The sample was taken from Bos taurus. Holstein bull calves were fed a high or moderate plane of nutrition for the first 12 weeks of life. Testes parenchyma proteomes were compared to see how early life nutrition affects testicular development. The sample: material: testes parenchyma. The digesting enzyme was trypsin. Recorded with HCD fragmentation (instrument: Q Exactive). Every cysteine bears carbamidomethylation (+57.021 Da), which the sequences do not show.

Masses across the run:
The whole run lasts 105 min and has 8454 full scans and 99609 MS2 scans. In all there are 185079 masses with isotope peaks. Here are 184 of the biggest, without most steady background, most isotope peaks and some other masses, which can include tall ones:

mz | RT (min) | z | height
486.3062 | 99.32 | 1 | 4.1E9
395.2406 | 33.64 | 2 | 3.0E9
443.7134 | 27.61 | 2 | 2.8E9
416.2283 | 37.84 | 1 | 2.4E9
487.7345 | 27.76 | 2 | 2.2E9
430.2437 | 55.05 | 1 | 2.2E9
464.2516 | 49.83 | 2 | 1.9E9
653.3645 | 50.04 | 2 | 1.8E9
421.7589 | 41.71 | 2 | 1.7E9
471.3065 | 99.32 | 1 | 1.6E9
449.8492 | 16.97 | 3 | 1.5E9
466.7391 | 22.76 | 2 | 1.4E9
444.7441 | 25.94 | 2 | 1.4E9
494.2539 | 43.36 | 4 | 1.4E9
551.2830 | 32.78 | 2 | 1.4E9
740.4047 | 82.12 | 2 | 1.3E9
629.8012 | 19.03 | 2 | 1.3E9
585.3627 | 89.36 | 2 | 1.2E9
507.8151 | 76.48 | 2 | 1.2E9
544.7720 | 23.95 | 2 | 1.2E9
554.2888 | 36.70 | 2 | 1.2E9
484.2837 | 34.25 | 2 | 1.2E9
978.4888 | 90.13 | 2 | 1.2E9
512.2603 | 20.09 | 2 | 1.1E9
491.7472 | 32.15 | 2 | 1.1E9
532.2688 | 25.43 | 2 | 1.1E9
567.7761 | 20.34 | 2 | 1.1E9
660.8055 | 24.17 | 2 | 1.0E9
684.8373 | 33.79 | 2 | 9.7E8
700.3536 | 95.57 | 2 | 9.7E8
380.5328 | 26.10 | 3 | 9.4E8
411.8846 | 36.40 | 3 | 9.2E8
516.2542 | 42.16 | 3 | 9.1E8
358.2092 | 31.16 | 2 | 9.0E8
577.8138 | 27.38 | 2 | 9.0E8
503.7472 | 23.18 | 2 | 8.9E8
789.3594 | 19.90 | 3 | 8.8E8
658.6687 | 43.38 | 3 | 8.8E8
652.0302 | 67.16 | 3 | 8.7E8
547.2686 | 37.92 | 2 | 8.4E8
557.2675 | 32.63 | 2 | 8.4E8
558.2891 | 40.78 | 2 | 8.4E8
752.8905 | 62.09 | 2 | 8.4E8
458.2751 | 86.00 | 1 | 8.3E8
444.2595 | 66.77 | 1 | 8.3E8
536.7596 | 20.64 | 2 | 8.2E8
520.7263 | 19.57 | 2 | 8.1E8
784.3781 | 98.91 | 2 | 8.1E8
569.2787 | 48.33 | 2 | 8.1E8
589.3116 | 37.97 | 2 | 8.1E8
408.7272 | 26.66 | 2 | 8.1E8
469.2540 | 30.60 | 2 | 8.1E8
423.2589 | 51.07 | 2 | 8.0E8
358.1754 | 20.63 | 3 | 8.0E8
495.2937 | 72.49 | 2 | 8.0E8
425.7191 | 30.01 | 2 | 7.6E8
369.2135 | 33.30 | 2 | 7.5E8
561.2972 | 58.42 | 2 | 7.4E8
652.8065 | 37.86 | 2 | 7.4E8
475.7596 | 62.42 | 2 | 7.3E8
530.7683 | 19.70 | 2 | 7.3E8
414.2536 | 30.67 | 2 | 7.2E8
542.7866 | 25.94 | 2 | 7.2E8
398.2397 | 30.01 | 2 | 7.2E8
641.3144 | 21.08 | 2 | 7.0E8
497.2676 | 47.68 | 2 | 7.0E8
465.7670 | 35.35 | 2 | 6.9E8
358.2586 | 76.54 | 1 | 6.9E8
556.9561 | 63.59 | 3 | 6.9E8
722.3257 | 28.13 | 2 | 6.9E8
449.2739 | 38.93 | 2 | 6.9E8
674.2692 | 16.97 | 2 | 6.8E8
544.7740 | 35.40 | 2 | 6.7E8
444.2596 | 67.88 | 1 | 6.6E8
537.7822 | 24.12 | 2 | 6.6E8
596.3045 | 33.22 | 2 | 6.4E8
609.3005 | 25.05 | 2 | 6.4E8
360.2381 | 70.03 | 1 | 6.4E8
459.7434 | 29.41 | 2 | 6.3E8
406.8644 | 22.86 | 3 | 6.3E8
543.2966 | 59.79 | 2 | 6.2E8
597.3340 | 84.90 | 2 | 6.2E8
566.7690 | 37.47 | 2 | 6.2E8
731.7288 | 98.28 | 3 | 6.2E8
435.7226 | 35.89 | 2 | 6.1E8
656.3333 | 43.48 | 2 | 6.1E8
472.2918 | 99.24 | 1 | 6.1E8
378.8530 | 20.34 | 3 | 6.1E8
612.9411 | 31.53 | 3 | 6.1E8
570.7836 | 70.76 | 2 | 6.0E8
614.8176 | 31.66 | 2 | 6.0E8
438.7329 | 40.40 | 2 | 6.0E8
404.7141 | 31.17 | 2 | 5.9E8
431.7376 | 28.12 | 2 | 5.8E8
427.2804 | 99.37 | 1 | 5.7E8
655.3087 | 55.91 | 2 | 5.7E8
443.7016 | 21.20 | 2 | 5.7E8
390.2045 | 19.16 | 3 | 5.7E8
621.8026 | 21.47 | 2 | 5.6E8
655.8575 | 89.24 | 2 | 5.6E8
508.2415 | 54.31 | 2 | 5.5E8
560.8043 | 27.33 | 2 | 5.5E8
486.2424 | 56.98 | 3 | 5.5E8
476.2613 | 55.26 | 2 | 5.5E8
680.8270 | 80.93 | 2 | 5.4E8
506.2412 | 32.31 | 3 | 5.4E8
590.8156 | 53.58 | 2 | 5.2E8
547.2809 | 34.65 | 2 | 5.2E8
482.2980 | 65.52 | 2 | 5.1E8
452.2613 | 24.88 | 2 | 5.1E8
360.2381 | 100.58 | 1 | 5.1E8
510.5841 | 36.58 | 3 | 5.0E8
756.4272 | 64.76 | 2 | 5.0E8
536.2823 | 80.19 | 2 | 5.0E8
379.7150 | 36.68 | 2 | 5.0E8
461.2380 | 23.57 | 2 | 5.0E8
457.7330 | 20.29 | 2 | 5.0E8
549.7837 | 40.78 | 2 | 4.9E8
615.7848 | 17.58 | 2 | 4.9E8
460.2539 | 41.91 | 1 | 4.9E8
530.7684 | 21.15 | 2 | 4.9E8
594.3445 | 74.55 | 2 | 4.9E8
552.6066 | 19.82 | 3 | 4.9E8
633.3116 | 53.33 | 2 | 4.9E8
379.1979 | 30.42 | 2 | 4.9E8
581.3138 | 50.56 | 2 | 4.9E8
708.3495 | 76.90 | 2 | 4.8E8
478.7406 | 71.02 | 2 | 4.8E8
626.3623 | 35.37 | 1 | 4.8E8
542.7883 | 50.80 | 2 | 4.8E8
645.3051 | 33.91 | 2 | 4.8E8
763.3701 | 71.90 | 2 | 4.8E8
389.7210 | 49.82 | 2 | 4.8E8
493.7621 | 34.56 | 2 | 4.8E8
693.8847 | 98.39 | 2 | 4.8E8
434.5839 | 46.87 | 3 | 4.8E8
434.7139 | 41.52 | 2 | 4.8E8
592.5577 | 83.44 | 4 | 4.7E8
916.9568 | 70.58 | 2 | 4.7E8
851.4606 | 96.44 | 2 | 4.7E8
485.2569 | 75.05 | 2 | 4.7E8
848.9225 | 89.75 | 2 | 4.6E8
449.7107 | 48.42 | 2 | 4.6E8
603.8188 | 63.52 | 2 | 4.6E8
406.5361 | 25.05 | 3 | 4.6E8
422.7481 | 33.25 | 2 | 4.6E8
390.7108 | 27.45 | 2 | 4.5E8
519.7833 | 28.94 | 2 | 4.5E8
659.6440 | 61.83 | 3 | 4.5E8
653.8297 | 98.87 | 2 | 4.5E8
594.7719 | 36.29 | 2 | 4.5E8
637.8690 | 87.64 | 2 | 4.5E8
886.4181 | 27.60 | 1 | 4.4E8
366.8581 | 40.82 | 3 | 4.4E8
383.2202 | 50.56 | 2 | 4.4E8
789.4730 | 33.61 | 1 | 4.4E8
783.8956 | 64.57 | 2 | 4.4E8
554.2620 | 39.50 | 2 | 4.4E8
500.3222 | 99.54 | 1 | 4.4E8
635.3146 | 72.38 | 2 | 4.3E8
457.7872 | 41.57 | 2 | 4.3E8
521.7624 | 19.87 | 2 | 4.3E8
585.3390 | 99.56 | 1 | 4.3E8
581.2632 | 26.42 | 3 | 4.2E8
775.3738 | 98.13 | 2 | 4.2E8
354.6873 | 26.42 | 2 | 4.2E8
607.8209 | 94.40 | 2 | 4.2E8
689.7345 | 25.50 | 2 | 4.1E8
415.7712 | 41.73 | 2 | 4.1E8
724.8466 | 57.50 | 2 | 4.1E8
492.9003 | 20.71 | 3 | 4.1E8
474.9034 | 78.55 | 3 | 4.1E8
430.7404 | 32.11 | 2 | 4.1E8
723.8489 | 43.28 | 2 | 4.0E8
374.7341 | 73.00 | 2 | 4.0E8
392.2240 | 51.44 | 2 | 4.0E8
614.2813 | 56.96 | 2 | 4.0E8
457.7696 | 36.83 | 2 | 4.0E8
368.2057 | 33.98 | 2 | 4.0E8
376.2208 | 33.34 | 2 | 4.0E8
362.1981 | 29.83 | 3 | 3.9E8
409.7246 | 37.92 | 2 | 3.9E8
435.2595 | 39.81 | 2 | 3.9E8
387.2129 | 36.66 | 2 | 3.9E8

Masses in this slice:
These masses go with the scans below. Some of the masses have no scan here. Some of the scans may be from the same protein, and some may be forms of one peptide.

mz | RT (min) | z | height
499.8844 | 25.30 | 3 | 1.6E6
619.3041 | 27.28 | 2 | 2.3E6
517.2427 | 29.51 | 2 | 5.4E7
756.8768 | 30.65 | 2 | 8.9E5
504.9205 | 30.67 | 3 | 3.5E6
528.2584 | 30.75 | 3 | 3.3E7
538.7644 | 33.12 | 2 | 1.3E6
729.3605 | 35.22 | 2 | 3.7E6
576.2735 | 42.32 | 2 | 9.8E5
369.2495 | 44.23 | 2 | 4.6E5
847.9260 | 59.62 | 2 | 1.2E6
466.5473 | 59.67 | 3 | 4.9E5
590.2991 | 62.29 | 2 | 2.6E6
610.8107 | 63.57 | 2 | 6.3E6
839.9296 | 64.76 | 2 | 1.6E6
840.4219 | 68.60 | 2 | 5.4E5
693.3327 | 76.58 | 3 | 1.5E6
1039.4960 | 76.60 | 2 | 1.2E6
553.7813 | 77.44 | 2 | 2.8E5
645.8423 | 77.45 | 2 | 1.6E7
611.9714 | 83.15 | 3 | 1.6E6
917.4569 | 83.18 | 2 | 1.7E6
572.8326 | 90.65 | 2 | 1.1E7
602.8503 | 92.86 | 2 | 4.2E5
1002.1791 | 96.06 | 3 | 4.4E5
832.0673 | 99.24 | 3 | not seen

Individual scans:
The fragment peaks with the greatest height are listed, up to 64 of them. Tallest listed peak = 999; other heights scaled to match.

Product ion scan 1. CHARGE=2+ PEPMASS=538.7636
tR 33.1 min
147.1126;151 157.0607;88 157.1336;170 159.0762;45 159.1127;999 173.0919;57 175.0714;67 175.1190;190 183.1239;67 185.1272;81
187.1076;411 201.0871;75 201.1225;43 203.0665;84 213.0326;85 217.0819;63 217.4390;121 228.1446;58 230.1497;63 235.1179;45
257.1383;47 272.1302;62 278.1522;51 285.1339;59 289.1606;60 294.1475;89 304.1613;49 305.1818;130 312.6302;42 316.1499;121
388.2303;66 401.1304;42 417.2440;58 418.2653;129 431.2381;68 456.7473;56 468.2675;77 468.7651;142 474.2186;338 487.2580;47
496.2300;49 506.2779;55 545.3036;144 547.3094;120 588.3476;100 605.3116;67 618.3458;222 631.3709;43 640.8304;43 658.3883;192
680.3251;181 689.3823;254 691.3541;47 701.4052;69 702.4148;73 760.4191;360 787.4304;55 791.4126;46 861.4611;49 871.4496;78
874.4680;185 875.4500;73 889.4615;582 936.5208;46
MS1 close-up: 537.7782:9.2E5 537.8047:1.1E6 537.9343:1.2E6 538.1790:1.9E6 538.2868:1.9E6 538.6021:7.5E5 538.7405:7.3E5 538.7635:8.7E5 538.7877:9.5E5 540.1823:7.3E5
Top candidate: SDSELQIER (confidence 0.90)
Peak annotations: y5 = 658.3883 | y1 = 175.1190 | y7 = 874.4680 | y4 = 545.3036 | b2 = 203.0665 | a2 = 175.0714 | y3 = 417.2440 | y6 = 787.4304 | y2 = 304.1613 | b4-18 = 401.1304

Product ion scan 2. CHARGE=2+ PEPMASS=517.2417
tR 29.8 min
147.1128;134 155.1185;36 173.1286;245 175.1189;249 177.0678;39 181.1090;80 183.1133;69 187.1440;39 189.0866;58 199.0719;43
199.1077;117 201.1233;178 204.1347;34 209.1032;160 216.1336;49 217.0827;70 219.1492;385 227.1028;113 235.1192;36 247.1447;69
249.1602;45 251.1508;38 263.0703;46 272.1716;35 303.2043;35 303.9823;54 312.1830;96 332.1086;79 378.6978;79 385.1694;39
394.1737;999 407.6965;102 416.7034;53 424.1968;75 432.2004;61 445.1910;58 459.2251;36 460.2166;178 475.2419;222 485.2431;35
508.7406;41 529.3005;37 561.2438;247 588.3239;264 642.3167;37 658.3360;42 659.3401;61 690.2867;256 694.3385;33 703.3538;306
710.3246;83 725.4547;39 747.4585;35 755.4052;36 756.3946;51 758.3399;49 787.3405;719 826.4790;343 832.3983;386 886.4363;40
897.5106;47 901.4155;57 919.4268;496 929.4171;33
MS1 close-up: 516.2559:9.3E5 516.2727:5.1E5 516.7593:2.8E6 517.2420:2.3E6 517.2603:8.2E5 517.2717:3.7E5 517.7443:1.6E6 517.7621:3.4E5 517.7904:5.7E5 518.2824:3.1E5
Top candidate: FVPEECPR (confidence 0.99)
Peak annotations: y6(2+) = 394.1737 | y6 = 787.3405 | a2 = 219.1492 | y5 = 690.2867 | y1 = 175.1189 | y4 = 561.2438 | b2 = 247.1447 | y3 = 432.2004 | y6-18(2+) = 385.1694 | y2 = 272.1716

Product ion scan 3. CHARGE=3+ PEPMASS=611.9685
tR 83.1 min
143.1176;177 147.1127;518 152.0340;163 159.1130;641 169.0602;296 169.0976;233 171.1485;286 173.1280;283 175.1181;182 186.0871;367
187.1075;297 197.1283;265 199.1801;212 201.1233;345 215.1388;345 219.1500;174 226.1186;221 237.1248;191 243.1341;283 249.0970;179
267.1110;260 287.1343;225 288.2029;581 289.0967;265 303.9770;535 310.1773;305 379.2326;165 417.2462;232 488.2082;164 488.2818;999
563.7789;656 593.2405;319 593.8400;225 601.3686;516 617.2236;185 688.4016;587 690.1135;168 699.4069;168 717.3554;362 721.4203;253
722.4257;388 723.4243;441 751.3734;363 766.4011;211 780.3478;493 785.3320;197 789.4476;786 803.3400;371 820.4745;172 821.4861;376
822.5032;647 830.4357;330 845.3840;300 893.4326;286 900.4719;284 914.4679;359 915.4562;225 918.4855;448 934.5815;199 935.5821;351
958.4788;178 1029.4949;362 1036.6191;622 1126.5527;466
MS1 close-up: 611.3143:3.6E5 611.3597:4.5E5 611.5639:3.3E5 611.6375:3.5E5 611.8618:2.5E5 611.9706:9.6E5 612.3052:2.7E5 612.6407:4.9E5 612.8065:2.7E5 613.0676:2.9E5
Top candidate: SVCQAQELETSLAELR (confidence 0.90)
Peak annotations: y4 = 488.2818 | y7 = 789.4476 | a2 = 159.1130 | y6 = 688.4016 | y2 = 288.2029 | y5 = 601.3686 | y8 = 918.4855 | b7 = 803.3400 | b2 = 187.1075 | y8-18 = 900.4719 | b2-18 = 169.0976 | y3 = 417.2462 | b7-18 = 785.3320 | y1 = 175.1181

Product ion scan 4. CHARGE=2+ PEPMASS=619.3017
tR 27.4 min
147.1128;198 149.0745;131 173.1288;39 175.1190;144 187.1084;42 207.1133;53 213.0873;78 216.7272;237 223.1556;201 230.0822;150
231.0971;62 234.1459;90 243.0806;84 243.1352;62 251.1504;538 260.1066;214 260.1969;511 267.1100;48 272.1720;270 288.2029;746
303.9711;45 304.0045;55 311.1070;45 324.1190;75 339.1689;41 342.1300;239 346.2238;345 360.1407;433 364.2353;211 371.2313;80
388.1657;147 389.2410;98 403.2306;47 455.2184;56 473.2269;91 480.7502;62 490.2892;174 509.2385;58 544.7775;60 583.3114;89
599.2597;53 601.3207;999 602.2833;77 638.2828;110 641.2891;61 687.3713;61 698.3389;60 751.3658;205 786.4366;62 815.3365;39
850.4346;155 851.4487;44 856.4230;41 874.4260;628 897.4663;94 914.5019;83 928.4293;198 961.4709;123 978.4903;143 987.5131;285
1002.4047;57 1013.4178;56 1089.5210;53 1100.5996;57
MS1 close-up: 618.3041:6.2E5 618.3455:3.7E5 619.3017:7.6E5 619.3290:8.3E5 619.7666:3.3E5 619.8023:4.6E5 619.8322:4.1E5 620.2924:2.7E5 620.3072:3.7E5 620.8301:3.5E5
Top candidate: MQQVLEQM(+15.99)SK (confidence 0.99)
Peak annotations: b2 = 260.1066 | y6 = 751.3658 | y1 = 147.1128 | y7 = 850.4346 | b3 = 388.1657 | y8 = 978.4903 | y8-17 = 961.4709 | y5 = 638.2828 | y2 = 234.1459 | b2-17 = 243.0806 | y8-18(2+) = 480.7502 | y7-64 = 786.4366 | y6-64 = 687.3713 | y9-18(2+) = 544.7775 | y4 = 509.2385 | y9-17 = 1089.5210
Apparently also in the isolation window: HLIPAANTGESK/2 at m/z 619.33, with b2 = 251.1504 | b3 = 364.2353 | y9 = 874.4260 | y10 = 987.5131 | y11 = 1100.5996

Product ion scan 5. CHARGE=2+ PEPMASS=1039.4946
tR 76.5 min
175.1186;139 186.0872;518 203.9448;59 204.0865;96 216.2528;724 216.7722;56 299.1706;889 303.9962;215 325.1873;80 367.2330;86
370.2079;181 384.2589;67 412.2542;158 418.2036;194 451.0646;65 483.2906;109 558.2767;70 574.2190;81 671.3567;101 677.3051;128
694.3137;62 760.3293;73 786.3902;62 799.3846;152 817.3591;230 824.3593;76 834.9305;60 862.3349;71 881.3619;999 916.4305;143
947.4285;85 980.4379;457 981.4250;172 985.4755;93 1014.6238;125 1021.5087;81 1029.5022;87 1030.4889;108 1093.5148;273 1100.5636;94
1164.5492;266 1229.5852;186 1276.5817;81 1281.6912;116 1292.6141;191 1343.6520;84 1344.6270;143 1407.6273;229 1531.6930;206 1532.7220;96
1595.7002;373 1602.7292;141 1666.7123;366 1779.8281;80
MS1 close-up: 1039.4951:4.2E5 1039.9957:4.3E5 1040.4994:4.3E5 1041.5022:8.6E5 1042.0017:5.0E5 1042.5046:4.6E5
Top candidate: GQLIAGMDQALVGM(+15.99)CVNER (confidence 0.99)
Peak annotations: y7 = 881.3619 | b3 = 299.1706 | b2 = 186.0872 | y8 = 980.4379 | y14 = 1595.7002 | y15 = 1666.7123 | y9 = 1093.5148 | y10 = 1164.5492 | y7-64 = 817.3591 | y12 = 1407.6273 | y14-64 = 1531.6930 | y3 = 418.2036 | y11 = 1292.6141 | b4 = 412.2542 | y8-64 = 916.4305 | y15-64 = 1602.7292 | y1 = 175.1186 | y5 = 677.3051 | b5 = 483.2906 | precursor-18(2+) = 1030.4889 | b7 = 671.3567 | b10 = 985.4755 | y16 = 1779.8281 | a4 = 384.2589 | b8 = 786.3902

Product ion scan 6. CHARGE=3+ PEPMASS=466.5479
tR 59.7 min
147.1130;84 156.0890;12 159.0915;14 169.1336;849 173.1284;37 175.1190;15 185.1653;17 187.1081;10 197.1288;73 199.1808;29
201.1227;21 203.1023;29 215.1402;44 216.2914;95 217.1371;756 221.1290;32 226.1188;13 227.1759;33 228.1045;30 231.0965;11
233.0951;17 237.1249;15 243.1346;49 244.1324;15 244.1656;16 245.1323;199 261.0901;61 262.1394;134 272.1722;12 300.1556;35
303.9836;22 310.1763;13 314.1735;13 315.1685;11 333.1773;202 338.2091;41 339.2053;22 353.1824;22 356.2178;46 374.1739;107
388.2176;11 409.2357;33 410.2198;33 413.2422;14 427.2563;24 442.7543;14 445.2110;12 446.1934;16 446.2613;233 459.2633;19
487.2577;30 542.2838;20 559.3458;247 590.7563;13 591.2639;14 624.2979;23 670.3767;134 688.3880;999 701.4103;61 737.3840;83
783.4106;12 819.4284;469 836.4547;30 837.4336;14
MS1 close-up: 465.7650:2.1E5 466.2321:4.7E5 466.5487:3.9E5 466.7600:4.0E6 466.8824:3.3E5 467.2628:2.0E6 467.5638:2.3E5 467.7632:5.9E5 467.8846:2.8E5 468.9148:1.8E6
Top candidate: none found
A peptide near this m/z would explain some peaks: LMEILADK/2 at m/z 466.76, with y1 = 147.1130 | b2 = 245.1323 | y2 = 262.1394 | y3 = 333.1773 | b3 = 374.1739 | y4 = 446.2613 | b4 = 487.2577 | y5 = 559.3458 | y6 = 688.3880 | y7 = 819.4284

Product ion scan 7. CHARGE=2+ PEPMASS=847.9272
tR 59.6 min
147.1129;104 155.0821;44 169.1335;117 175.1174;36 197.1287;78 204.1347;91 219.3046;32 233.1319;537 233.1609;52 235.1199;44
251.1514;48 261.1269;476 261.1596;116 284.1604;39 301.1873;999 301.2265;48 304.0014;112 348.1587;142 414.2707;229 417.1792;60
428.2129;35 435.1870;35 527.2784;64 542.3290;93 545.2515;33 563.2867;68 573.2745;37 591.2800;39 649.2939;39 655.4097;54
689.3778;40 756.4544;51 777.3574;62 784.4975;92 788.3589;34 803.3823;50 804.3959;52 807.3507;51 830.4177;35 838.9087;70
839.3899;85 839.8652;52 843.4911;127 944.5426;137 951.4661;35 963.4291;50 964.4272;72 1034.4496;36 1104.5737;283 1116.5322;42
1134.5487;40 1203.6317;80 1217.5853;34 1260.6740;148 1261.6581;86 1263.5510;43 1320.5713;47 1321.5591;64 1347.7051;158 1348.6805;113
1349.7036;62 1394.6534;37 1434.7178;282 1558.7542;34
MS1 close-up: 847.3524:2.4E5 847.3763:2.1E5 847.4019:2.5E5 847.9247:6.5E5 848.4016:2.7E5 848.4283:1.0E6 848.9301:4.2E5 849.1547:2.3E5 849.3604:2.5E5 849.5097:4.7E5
Top candidate: M(+15.99)LSSGVCTSTIQLPGK (confidence 0.99)
Peak annotations: y3 = 301.1873 | a2 = 233.1319 | b2 = 261.1269 | y10 = 1104.5737 | y14 = 1434.7178 | y4 = 414.2707 | y13 = 1347.7051 | y12 = 1260.6740 | b3 = 348.1587 | y9 = 944.5426 | y8 = 843.4911 | y1 = 147.1129 | y5 = 542.3290 | y2 = 204.1347 | y11 = 1203.6317 | b2-64 = 197.1287 | precursor-18(2+) = 838.9087 | a6 = 563.2867 | b6-64 = 527.2784 | b4-18 = 417.1792 | y6 = 655.4097 | y7 = 756.4544 | internal-PG = 155.0821 | b12-18 = 1263.5510 | b6 = 591.2800 | y3-17 = 284.1604 | b6-18 = 573.2745 | b13 = 1394.6534 | b4 = 435.1870 | b5-64 = 428.2129 | b8-64 = 788.3589 | b12-64 = 1217.5853

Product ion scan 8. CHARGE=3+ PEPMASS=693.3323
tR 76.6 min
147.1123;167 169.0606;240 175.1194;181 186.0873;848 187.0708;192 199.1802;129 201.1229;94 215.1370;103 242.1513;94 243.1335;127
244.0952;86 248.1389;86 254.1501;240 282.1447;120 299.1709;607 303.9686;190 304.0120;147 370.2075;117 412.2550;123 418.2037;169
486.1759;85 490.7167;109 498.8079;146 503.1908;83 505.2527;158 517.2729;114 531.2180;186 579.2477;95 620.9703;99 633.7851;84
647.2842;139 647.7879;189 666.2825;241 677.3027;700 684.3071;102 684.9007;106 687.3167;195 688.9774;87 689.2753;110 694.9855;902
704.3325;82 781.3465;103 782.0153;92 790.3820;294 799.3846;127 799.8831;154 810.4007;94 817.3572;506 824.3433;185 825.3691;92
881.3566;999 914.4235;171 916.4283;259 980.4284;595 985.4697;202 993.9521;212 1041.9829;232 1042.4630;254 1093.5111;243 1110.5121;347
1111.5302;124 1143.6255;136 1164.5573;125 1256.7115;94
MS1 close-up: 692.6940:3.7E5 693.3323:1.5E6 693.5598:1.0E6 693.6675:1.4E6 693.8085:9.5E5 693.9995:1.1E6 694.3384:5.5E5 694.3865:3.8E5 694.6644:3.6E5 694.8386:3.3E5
Same neutral mass as scan 5, at another charge and at about the same time. The peaks in common include that scan's b10, y1, y3, y5, y7, y8, y9 and y10.
Top candidate: GQLIAGMDQALVGM(+15.99)CVNER (confidence 0.99)
Peak annotations: y7 = 881.3566 | b2 = 186.0873 | y5 = 677.3027 | b3 = 299.1709 | y8 = 980.4284 | y7-64 = 817.3572 | y8-64 = 916.4283 | y9 = 1093.5111 | b2-17 = 169.0606 | b10 = 985.4697 | y6 = 824.3433 | y1 = 175.1194 | y3 = 418.2037 | y10 = 1164.5573 | b4 = 412.2550 | b3-17 = 282.1447 | y4 = 517.2729 | y8(2+) = 490.7167 | internal-QL = 242.1513 | internal-CVNE = 503.1908

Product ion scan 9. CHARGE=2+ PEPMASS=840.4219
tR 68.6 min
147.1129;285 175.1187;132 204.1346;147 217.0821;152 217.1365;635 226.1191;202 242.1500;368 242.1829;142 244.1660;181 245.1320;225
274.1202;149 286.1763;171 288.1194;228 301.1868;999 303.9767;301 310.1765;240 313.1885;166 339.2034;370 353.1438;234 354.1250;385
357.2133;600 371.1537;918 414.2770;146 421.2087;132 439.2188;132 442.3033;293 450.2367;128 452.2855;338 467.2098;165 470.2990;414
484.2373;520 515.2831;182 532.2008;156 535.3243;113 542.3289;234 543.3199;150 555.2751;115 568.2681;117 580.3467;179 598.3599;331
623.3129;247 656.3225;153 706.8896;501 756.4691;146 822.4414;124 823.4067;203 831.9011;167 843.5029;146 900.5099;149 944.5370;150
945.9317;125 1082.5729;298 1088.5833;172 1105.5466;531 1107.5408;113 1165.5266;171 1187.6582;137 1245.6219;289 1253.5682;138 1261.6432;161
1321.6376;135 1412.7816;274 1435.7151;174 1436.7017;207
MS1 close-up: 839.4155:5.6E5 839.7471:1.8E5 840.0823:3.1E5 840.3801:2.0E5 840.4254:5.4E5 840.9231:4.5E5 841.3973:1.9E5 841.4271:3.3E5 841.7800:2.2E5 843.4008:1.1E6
Top candidate: not identified

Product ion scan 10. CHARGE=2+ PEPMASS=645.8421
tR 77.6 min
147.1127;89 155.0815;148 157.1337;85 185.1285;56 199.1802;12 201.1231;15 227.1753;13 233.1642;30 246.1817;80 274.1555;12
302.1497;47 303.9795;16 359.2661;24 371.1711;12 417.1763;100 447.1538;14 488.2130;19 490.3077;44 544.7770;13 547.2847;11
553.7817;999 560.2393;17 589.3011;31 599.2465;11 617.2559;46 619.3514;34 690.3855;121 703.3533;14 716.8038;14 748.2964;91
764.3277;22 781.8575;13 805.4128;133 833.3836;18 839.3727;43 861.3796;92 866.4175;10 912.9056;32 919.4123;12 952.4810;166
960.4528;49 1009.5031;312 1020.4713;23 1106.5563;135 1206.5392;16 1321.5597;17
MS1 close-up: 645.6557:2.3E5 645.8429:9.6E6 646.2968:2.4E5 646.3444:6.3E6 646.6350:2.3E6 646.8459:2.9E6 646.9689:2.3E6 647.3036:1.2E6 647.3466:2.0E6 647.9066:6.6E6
Top candidate: LAPGFDAEMIVK (confidence 0.99)
Peak annotations: y10(2+) = 553.7817 | y9 = 1009.5031 | y8 = 952.4810 | internal-PG = 155.0815 | y10 = 1106.5563 | y7 = 805.4128 | y6 = 690.3855 | internal-PGFD = 417.1763 | y1 = 147.1127 | a2 = 157.1337 | y2 = 246.1817 | b2 = 185.1285 | internal-PGF = 302.1497 | internal-PGFDAE = 617.2559 | y4 = 490.3077 | y5 = 619.3514 | y11(2+) = 589.3011 | y3 = 359.2661 | internal-PGFDA = 488.2130 | internal-DAEM = 447.1538 | y10-18(2+) = 544.7770
Apparently also in the isolation window: IFDLQDWTQEDERDK/3 at m/z 646.63, with y4 = 547.2847 | y7 = 919.4123 | y9 = 1206.5392 | y10 = 1321.5597

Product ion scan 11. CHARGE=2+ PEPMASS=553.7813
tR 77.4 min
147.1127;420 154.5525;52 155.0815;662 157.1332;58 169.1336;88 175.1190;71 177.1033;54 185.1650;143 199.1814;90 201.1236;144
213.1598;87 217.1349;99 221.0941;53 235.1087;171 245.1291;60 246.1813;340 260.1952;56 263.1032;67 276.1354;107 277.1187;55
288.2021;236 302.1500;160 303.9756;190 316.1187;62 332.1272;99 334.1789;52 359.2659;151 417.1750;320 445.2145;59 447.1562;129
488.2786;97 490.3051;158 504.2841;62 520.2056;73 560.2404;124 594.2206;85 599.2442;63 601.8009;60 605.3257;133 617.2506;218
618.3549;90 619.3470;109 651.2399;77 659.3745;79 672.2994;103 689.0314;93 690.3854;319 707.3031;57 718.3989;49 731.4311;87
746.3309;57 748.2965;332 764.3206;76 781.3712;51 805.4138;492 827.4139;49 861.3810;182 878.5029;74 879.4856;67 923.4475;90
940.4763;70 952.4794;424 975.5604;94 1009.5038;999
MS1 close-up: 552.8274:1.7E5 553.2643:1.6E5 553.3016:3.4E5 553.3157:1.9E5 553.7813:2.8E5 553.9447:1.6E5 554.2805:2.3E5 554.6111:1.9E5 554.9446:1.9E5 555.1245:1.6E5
Relative to scan 10, this peptide measures about 184.12 Da lighter. The peaks in common include scan 10's y2, y3, y4, y5, y6, y7, y8 and y9.
Top candidate: PGFDAEMIVK (confidence 0.99)
Peak annotations: y9 = 1009.5038 | b2 = 155.0815 | y7 = 805.4138 | y8 = 952.4794 | y1 = 147.1127 | y2 = 246.1813 | b7 = 748.2965 | b4 = 417.1750 | y6 = 690.3854 | b6 = 617.2506 | b8 = 861.3810 | internal-FD-28 = 235.1087 | b3 = 302.1500 | y4 = 490.3051 | y3 = 359.2659 | internal-IV-28 = 185.1650 | internal-DAEM = 447.1562 | y5 = 619.3470 | internal-AEM = 332.1272 | internal-IV = 213.1598 | internal-FD = 263.1032 | b6-18 = 599.2442 | internal-AEMI = 445.2145

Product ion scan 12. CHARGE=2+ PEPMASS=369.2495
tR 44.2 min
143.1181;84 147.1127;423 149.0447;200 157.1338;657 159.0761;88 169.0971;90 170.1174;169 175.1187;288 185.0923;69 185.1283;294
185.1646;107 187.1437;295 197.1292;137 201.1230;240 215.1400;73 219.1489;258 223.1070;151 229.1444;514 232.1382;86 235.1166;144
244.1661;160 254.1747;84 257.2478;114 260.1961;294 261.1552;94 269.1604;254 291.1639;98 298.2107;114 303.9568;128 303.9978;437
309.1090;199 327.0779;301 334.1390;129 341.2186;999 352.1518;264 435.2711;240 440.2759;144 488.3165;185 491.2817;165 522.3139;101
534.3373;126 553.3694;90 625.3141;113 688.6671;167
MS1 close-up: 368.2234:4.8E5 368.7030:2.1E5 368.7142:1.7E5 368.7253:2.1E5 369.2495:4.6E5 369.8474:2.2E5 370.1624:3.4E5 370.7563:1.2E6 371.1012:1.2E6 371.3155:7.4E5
Top candidate: ALLVPPK (confidence 0.90)
Peak annotations: y3 = 341.2186 | a2 = 157.1338 | y1 = 147.1127 | b2 = 185.1283 | y2 = 244.1661 | b3 = 298.2107 | y5 = 553.3694

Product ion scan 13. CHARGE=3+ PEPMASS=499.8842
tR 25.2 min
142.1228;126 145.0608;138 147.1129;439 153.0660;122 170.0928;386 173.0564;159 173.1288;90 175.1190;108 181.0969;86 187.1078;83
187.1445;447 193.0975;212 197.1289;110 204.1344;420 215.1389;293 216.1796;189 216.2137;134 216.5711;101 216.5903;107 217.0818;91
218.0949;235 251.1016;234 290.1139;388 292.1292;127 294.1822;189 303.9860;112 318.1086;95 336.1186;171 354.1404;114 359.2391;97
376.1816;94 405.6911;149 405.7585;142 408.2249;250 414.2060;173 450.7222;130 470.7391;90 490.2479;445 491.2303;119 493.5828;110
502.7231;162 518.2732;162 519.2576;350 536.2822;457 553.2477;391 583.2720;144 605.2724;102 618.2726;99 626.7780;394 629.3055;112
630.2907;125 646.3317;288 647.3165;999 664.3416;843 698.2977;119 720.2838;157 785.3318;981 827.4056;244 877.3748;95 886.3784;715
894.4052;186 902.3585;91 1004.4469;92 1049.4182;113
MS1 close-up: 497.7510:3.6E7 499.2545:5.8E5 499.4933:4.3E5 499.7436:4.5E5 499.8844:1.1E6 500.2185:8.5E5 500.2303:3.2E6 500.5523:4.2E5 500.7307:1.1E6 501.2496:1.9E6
Top candidate: NMFTNQDRN(+0.98)GDGK (confidence 0.85); alternatively NMFTN(+0.98)QDRNGDGK (confidence 0.10)
Peak annotations for the first candidate: y6 = 647.3165 | y1 = 147.1129 | y2 = 204.1344 | y11(2+) = 626.7780 | y10(2+) = 553.2477 | a2 = 218.0949 | y9(2+) = 502.7231 | y6-17 = 630.2907 | y6-18 = 629.3055 | y11-17(2+) = 618.2726 | y4 = 376.1816 | y9 = 1004.4469 | y2-17 = 187.1078

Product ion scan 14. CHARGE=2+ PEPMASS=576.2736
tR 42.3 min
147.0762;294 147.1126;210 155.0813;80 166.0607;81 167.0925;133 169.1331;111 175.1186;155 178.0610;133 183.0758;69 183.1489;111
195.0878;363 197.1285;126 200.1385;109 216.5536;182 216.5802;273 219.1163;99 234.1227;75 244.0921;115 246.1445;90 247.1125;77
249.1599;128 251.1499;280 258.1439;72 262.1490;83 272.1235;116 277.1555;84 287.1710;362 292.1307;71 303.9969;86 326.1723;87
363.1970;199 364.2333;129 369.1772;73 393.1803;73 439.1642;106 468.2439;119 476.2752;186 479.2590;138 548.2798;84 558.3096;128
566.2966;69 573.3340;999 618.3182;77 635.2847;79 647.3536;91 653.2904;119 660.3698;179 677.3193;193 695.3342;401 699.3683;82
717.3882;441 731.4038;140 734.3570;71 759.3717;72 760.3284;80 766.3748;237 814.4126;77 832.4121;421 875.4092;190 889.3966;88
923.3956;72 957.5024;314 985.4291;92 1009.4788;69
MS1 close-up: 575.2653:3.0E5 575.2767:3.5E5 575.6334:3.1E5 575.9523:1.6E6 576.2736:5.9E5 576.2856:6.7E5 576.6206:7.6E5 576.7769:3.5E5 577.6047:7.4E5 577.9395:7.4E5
Top candidate: VGDPVYQM(+15.99)VQ (confidence 0.90)
Peak annotations: y1 = 147.0762 | b5 = 468.2439 | b3 = 272.1235 | y2 = 246.1445 | y3 = 393.1803 | b4 = 369.1772 | b7 = 759.3717
Apparently also in the isolation window: IHIDSEAQDGSPLTSR/3 at m/z 575.95, with y1 = 175.1186 | b2 = 251.1499 | y2 = 262.1490 | y3 = 363.1970 | b3 = 364.2333 | b4 = 479.2590 | b5 = 566.2966 | y5 = 573.3340 | y6 = 660.3698 | b6 = 695.3342 | y7 = 717.3882 | b7 = 766.3748 | y8 = 832.4121

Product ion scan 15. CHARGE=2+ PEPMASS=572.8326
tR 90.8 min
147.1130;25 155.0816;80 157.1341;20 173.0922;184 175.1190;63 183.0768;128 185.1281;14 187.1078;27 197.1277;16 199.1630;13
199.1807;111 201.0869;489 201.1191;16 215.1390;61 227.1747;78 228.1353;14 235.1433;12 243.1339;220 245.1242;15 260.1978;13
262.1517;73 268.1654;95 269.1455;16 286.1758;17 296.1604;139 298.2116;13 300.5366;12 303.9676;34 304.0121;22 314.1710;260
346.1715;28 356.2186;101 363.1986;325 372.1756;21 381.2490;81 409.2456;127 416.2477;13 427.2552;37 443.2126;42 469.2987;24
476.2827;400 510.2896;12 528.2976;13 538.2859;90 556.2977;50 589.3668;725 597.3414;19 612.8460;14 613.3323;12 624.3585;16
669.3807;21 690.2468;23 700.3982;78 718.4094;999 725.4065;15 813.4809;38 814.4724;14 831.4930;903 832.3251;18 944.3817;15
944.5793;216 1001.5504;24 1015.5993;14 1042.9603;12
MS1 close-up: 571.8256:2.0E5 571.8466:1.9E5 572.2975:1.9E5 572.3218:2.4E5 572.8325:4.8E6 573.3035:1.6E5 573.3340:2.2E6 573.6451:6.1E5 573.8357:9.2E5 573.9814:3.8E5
Top candidate: EAILELITSR (confidence 0.99)
Peak annotations: y6 = 718.4094 | y7 = 831.4930 | y5 = 589.3668 | b2 = 201.0869 | y4 = 476.2827 | y3 = 363.1986 | b3 = 314.1710 | internal-LE = 243.1339 | y8 = 944.5793 | a2 = 173.0922 | b3-18 = 296.1604 | b2-18 = 183.0768 | b4-18 = 409.2456 | internal-IL-28 = 199.1807 | internal-ILE = 356.2186 | b5-18 = 538.2859 | internal-IL = 227.1747 | y6-18 = 700.3982 | y2 = 262.1517 | y1 = 175.1190 | internal-IT = 215.1390 | b5 = 556.2977 | y7-18 = 813.4809 | b4 = 427.2552 | y3-17 = 346.1715 | internal-ILEL = 469.2987 | b6 = 669.3807 | internal-AI-28 = 157.1341 | a3 = 286.1758 | internal-IT-18 = 197.1277 | y2-17 = 245.1242 | y7-17 = 814.4724 | internal-AI = 185.1281 | internal-AIL = 298.2116 | y7(2+) = 416.2477

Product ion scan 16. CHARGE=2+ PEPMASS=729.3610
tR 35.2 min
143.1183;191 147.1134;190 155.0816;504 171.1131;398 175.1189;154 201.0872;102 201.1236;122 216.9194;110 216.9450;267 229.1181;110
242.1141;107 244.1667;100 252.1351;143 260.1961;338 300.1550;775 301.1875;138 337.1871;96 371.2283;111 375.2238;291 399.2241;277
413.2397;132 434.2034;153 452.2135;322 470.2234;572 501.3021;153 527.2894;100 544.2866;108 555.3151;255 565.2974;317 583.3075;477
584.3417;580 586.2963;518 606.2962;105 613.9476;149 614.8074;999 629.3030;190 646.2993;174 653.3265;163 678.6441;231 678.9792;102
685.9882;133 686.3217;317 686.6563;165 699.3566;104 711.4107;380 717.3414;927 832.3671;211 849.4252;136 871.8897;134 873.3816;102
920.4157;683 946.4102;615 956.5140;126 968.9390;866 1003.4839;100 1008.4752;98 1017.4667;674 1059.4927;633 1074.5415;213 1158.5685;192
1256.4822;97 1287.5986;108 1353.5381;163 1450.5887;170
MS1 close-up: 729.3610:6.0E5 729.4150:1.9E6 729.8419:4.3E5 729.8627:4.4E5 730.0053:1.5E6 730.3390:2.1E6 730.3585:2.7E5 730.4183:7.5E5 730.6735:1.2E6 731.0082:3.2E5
Top candidate: VAEVLNDPENTEK (confidence 0.99)
Peak annotations: y6 = 717.3414 | b3 = 300.1550 | y9 = 1059.4927 | y8 = 946.4102 | b2 = 171.1131 | b4 = 399.2241 | y7 = 832.3671 | y10 = 1158.5685 | a2 = 143.1183 | y1 = 147.1134 | internal-AEVL = 413.2397 | a4 = 371.2283 | y11 = 1287.5986

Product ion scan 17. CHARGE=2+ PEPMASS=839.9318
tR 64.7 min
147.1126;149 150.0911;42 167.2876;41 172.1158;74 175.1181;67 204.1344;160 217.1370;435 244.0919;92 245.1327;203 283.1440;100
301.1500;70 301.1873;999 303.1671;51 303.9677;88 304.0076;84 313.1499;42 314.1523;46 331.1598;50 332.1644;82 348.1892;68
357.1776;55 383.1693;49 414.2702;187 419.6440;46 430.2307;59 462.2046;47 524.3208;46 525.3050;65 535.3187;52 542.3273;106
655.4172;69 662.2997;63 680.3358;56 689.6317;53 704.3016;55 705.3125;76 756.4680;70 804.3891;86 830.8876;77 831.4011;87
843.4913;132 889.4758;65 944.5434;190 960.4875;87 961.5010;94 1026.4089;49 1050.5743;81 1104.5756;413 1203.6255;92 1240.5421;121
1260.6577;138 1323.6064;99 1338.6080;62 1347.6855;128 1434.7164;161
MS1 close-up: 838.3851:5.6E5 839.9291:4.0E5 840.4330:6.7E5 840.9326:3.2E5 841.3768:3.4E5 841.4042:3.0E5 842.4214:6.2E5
Relative to scan 7, this peptide measures about 15.99 Da lighter. Recurring here: scan 7's y7, y8, y9, y10, y11, y12, y13 and y14. Moved by the same mass: scan 7's b2 to 245.1327, b3 to 332.1644.
Top candidate: MLSSGVCTSTIQLPGK (confidence 0.99)
Peak annotations: y3 = 301.1873 | a2 = 217.1370 | y10 = 1104.5756 | b2 = 245.1327 | y9 = 944.5434 | y4 = 414.2702 | y14 = 1434.7164 | y2 = 204.1344 | y1 = 147.1126 | y12 = 1260.6577 | y8 = 843.4913 | y13 = 1347.6855 | y5 = 542.3273 | y11 = 1203.6255 | precursor-17(2+) = 831.4011 | b3 = 332.1644 | y7 = 756.4680 | y6 = 655.4172 | y5-17 = 525.3050 | internal-STIQ = 430.2307 | internal-SSGV = 331.1598 | b3-18 = 314.1523

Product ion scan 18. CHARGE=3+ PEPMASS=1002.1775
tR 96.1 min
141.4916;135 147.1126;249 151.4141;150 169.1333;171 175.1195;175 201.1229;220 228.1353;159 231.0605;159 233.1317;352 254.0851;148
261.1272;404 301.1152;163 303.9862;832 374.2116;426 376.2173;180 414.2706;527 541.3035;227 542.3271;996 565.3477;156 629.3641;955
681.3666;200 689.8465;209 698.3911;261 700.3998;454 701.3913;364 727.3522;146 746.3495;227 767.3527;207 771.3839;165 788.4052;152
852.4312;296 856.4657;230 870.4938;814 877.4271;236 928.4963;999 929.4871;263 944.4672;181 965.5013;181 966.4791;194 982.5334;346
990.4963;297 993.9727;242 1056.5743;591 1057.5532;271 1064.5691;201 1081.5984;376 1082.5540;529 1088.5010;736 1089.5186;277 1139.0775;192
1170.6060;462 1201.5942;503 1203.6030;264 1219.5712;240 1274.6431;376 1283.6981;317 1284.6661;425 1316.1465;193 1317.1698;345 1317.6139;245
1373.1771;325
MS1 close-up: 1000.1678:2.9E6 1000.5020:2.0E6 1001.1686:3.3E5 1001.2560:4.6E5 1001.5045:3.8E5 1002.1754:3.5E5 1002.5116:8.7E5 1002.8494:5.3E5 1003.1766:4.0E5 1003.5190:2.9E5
Top candidate: QLSQQLNGLVSESSSYINGEGLASPANIK (confidence 0.90)
Peak annotations: y5 = 542.3271 | y6 = 629.3641 | y9 = 870.4938 | y11 = 1056.5743 | y24-18(2+) = 1201.5942 | y12 = 1170.6060 | y7 = 700.3998 | y25(2+) = 1274.6431 | b10 = 1081.5984 | b9 = 982.5334 | y27-18(2+) = 1373.1771 | y13 = 1283.6981 | b8-17 = 852.4312 | b6 = 698.3911 | y1 = 147.1126 | b10-17 = 1064.5691 | b6-17 = 681.3666 | b9-17 = 965.5013 | internal-NGE = 301.1152

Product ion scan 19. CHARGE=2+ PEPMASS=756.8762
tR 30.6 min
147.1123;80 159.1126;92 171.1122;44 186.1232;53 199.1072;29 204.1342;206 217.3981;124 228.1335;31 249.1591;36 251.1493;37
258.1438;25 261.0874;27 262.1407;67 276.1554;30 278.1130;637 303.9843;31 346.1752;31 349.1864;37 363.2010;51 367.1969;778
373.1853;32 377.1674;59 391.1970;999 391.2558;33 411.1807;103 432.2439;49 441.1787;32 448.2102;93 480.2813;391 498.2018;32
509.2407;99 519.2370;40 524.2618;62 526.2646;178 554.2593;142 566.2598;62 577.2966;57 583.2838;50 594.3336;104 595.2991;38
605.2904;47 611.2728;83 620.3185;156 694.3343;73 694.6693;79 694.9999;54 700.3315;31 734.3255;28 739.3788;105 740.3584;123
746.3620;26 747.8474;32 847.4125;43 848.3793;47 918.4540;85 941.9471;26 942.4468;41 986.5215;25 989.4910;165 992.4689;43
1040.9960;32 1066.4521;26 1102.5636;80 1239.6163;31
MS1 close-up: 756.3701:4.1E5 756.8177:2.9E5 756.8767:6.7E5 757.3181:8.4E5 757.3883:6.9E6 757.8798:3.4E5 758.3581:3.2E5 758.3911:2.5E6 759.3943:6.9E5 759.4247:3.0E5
Top candidate: LCHLAATAQDGVEK (confidence 0.99)
Peak annotations: y10 = 989.4910 | y12(2+) = 620.3185 | b3 = 411.1807 | y9 = 918.4540 | y11 = 1102.5636 | y1 = 147.1123 | b4 = 524.2618 | b5-18 = 577.2966 | y4 = 432.2439 | y8 = 847.4125 | b5 = 595.2991 | y12 = 1239.6163 | y13(2+) = 700.3315 | y2 = 276.1554 | y7 = 746.3620 | y2-18 = 258.1438

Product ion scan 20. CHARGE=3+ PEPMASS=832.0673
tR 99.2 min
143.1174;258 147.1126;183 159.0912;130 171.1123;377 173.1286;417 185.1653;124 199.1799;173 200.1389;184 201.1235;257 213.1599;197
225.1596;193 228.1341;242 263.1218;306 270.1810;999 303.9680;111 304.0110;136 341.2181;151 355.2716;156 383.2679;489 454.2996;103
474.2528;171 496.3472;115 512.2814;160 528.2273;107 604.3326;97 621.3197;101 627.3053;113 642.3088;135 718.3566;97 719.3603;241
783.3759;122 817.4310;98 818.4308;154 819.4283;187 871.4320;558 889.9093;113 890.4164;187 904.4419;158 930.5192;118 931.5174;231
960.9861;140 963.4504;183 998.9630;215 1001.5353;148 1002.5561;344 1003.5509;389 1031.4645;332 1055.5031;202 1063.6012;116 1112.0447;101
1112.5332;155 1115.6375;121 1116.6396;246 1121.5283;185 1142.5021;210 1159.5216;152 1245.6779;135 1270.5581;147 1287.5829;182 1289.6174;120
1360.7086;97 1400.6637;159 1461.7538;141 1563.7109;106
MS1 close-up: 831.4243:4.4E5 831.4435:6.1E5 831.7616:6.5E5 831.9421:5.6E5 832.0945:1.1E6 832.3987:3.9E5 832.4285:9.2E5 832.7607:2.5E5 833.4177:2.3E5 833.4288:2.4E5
Top candidate: DGDGEVLLEEFSEYIHAQVASGK with an M+1 precursor (confidence 0.50); alternatively SIQLDLERYSEQM(+15.99)TYGISSEK with an M+1 precursor (confidence 0.10)
Peak annotations for the first candidate: y1 = 147.1126 | y16(2+) = 904.4419 | y18-18(2+) = 1001.5353 | y17(2+) = 960.9861 | y14(2+) = 783.3759

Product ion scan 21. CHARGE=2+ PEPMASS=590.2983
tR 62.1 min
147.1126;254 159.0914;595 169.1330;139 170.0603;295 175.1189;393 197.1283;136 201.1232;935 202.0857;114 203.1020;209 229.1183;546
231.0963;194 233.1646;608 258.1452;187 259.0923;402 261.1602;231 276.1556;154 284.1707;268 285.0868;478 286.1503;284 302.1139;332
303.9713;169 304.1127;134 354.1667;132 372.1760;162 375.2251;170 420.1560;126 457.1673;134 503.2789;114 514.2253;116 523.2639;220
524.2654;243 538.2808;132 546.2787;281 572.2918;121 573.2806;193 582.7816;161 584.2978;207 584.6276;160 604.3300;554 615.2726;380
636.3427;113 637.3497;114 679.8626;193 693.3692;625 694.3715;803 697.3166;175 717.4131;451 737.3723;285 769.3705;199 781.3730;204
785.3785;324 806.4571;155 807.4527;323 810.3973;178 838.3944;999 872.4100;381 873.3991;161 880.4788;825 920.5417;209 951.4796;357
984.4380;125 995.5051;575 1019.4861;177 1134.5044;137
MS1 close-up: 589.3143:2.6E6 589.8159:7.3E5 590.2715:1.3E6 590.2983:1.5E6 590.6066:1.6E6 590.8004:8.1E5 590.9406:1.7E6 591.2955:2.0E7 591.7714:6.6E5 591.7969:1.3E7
Top candidate: DLLGGGIDYEK (confidence 0.99)
Peak annotations: y8 = 838.3944 | a2 = 201.1232 | b2 = 229.1183 | y9 = 951.4796 | y1 = 147.1126 | y7 = 781.3730 | y2-18 = 258.1452 | y2 = 276.1556 | y6-17(2+) = 354.1667
Apparently also in the isolation window: IFTSDADFSGITDDHK/3 at m/z 590.27, with b2 = 261.1602 | y2 = 284.1707 | y4 = 514.2253 | y5 = 615.2726 | y7 = 785.3785 | y8 = 872.4100 | b9 = 984.4380 | y9 = 1019.4861 | y10 = 1134.5044

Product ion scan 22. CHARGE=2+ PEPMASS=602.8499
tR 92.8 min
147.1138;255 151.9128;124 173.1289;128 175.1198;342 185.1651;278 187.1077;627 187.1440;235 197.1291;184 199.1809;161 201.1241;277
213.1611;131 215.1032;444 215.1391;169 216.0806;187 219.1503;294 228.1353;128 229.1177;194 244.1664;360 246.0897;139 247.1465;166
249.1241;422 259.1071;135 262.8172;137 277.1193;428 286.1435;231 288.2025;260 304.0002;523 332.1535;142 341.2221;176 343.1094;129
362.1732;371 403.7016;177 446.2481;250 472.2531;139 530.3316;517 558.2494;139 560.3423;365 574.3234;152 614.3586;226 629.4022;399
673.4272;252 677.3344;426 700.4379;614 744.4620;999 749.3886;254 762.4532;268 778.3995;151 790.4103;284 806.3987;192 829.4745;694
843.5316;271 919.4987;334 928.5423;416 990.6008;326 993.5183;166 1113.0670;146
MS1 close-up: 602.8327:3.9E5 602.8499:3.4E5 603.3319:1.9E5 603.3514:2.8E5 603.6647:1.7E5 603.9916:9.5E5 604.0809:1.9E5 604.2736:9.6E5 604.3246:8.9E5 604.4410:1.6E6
Top candidate: DVFVAIVQSVK (confidence 0.99)
Peak annotations: y7 = 744.4620 | a2 = 187.1077 | b2 = 215.1032 | b3 = 362.1732 | y5 = 560.3423 | y9 = 990.6008 | y8 = 843.5316 | y1 = 147.1138 | y6 = 673.4272 | internal-IVQ = 341.2221

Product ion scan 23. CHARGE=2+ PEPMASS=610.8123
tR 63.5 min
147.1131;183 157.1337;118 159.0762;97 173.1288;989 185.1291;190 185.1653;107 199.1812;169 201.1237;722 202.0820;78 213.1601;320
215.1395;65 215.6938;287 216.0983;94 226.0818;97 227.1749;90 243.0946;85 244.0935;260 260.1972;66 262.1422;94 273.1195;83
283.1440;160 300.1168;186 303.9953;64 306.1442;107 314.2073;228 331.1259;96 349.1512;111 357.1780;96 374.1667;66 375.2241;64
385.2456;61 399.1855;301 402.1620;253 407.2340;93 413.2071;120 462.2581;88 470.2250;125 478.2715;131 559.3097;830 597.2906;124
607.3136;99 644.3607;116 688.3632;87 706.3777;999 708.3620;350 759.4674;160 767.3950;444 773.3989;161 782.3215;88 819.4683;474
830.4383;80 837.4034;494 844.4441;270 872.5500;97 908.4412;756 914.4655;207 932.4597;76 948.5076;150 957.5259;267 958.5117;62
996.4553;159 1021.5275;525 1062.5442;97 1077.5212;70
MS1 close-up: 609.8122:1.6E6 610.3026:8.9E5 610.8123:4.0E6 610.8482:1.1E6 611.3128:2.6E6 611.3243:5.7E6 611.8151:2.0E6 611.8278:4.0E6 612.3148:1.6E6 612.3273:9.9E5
Top candidate: ASNEIFPSLDK (confidence 0.99)
Peak annotations: y6 = 706.3777 | y5 = 559.3097 | y7 = 819.4683 | b4 = 402.1620 | y1 = 147.1131 | y8 = 948.5076 | internal-PSLD = 413.2071 | y9 = 1062.5442 | b2 = 159.0762 | internal-SNE = 331.1259 | internal-NEI = 357.1780 | y2 = 262.1422 | y4 = 462.2581 | y6-18 = 688.3632 | b3 = 273.1195 | a4 = 374.1667 | y3 = 375.2241
Apparently also in the isolation window: SILAETEAM(+15.99)LK/2 at m/z 611.32, with b2 = 201.1237 | y2 = 260.1972 | b3 = 314.2073 | b4 = 385.2456 | y3 = 407.2340 | y4 = 478.2715 | y5 = 607.3136 | y6 = 708.3620 | y7 = 837.4034 | y8 = 908.4412 | y9 = 1021.5275

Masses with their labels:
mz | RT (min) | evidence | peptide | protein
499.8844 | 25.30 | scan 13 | NMFTNQDRN(+0.98)GDGK (site uncertain) | FKBP9
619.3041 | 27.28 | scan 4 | MQQVLEQM(+15.99)SK | GOLGA2
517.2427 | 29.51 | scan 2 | FVPEECPR | FKBP9
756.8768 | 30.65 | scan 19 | LCHLAATAQDGVEK | GOLGA2
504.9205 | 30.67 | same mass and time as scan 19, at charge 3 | LCHLAATAQDGVEK | GOLGA2
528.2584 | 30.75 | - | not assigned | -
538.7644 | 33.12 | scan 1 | SDSELQIER | FKBP9
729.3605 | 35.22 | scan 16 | VAEVLNDPENTEK | KLC1
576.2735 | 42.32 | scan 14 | VGDPVYQM(+15.99)VQ | MTARC2
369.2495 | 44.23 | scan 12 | ALLVPPK | SH3PXD2B
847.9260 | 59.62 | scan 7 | M(+15.99)LSSGVCTSTIQLPGK | RDH11
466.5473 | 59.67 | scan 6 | not assigned | -
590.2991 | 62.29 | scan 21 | DLLGGGIDYEK | COMMD4
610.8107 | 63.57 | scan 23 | ASNEIFPSLDK | MTARC2
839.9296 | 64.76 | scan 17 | MLSSGVCTSTIQLPGK | RDH11
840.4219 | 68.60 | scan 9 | not assigned | -
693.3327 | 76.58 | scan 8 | GQLIAGMDQALVGM(+15.99)CVNER | FKBP9
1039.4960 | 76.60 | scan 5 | GQLIAGMDQALVGM(+15.99)CVNER | FKBP9
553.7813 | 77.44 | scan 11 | PGFDAEMIVK | FKBP9
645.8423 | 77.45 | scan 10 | LAPGFDAEMIVK | FKBP9
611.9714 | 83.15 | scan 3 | SVCQAQELETSLAELR | GOLGA2
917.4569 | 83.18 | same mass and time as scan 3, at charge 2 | SVCQAQELETSLAELR | GOLGA2
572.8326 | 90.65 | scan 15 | EAILELITSR | ANXA6
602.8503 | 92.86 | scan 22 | DVFVAIVQSVK | ANXA6
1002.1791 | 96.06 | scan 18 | QLSQQLNGLVSESSSYINGEGLASPANIK | GOLGA2
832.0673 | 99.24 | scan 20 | DGDGEVLLEEFSEYIHAQVASGK with an M+1 precursor (uncertain) | FKBP9, if the peptide is right

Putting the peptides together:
- Scans 1, 2, 5, 8, 10, 11 and 13: 6 peptides of Peptidyl-prolyl cis-trans isomerase FKBP9 (FKBP9, Q2KJC8). These scans cover residues 36-44, 46-53, 92-110 and 532-556 of its 574 residues. Scan 20 may belong here too.
- Scans 3, 4, 18 and 19: 4 peptides of Golgin A2 (GOLGA2, A0A3Q1LTM9). These scans cover residues 159-187, 444-453, 461-476 and 799-812 of its 1032 residues.
- Scans 14 and 23: 2 peptides of Mitochondrial amidoxime reducing component 2 (MTARC2, Q1LZH1). These scans cover residues 190-200 and 327-336 of its 336 residues.
- Scans 15 and 22: 2 peptides of Annexin A6 (ANXA6, P79134). These scans cover residues 41-50 and 588-598 of its 673 residues.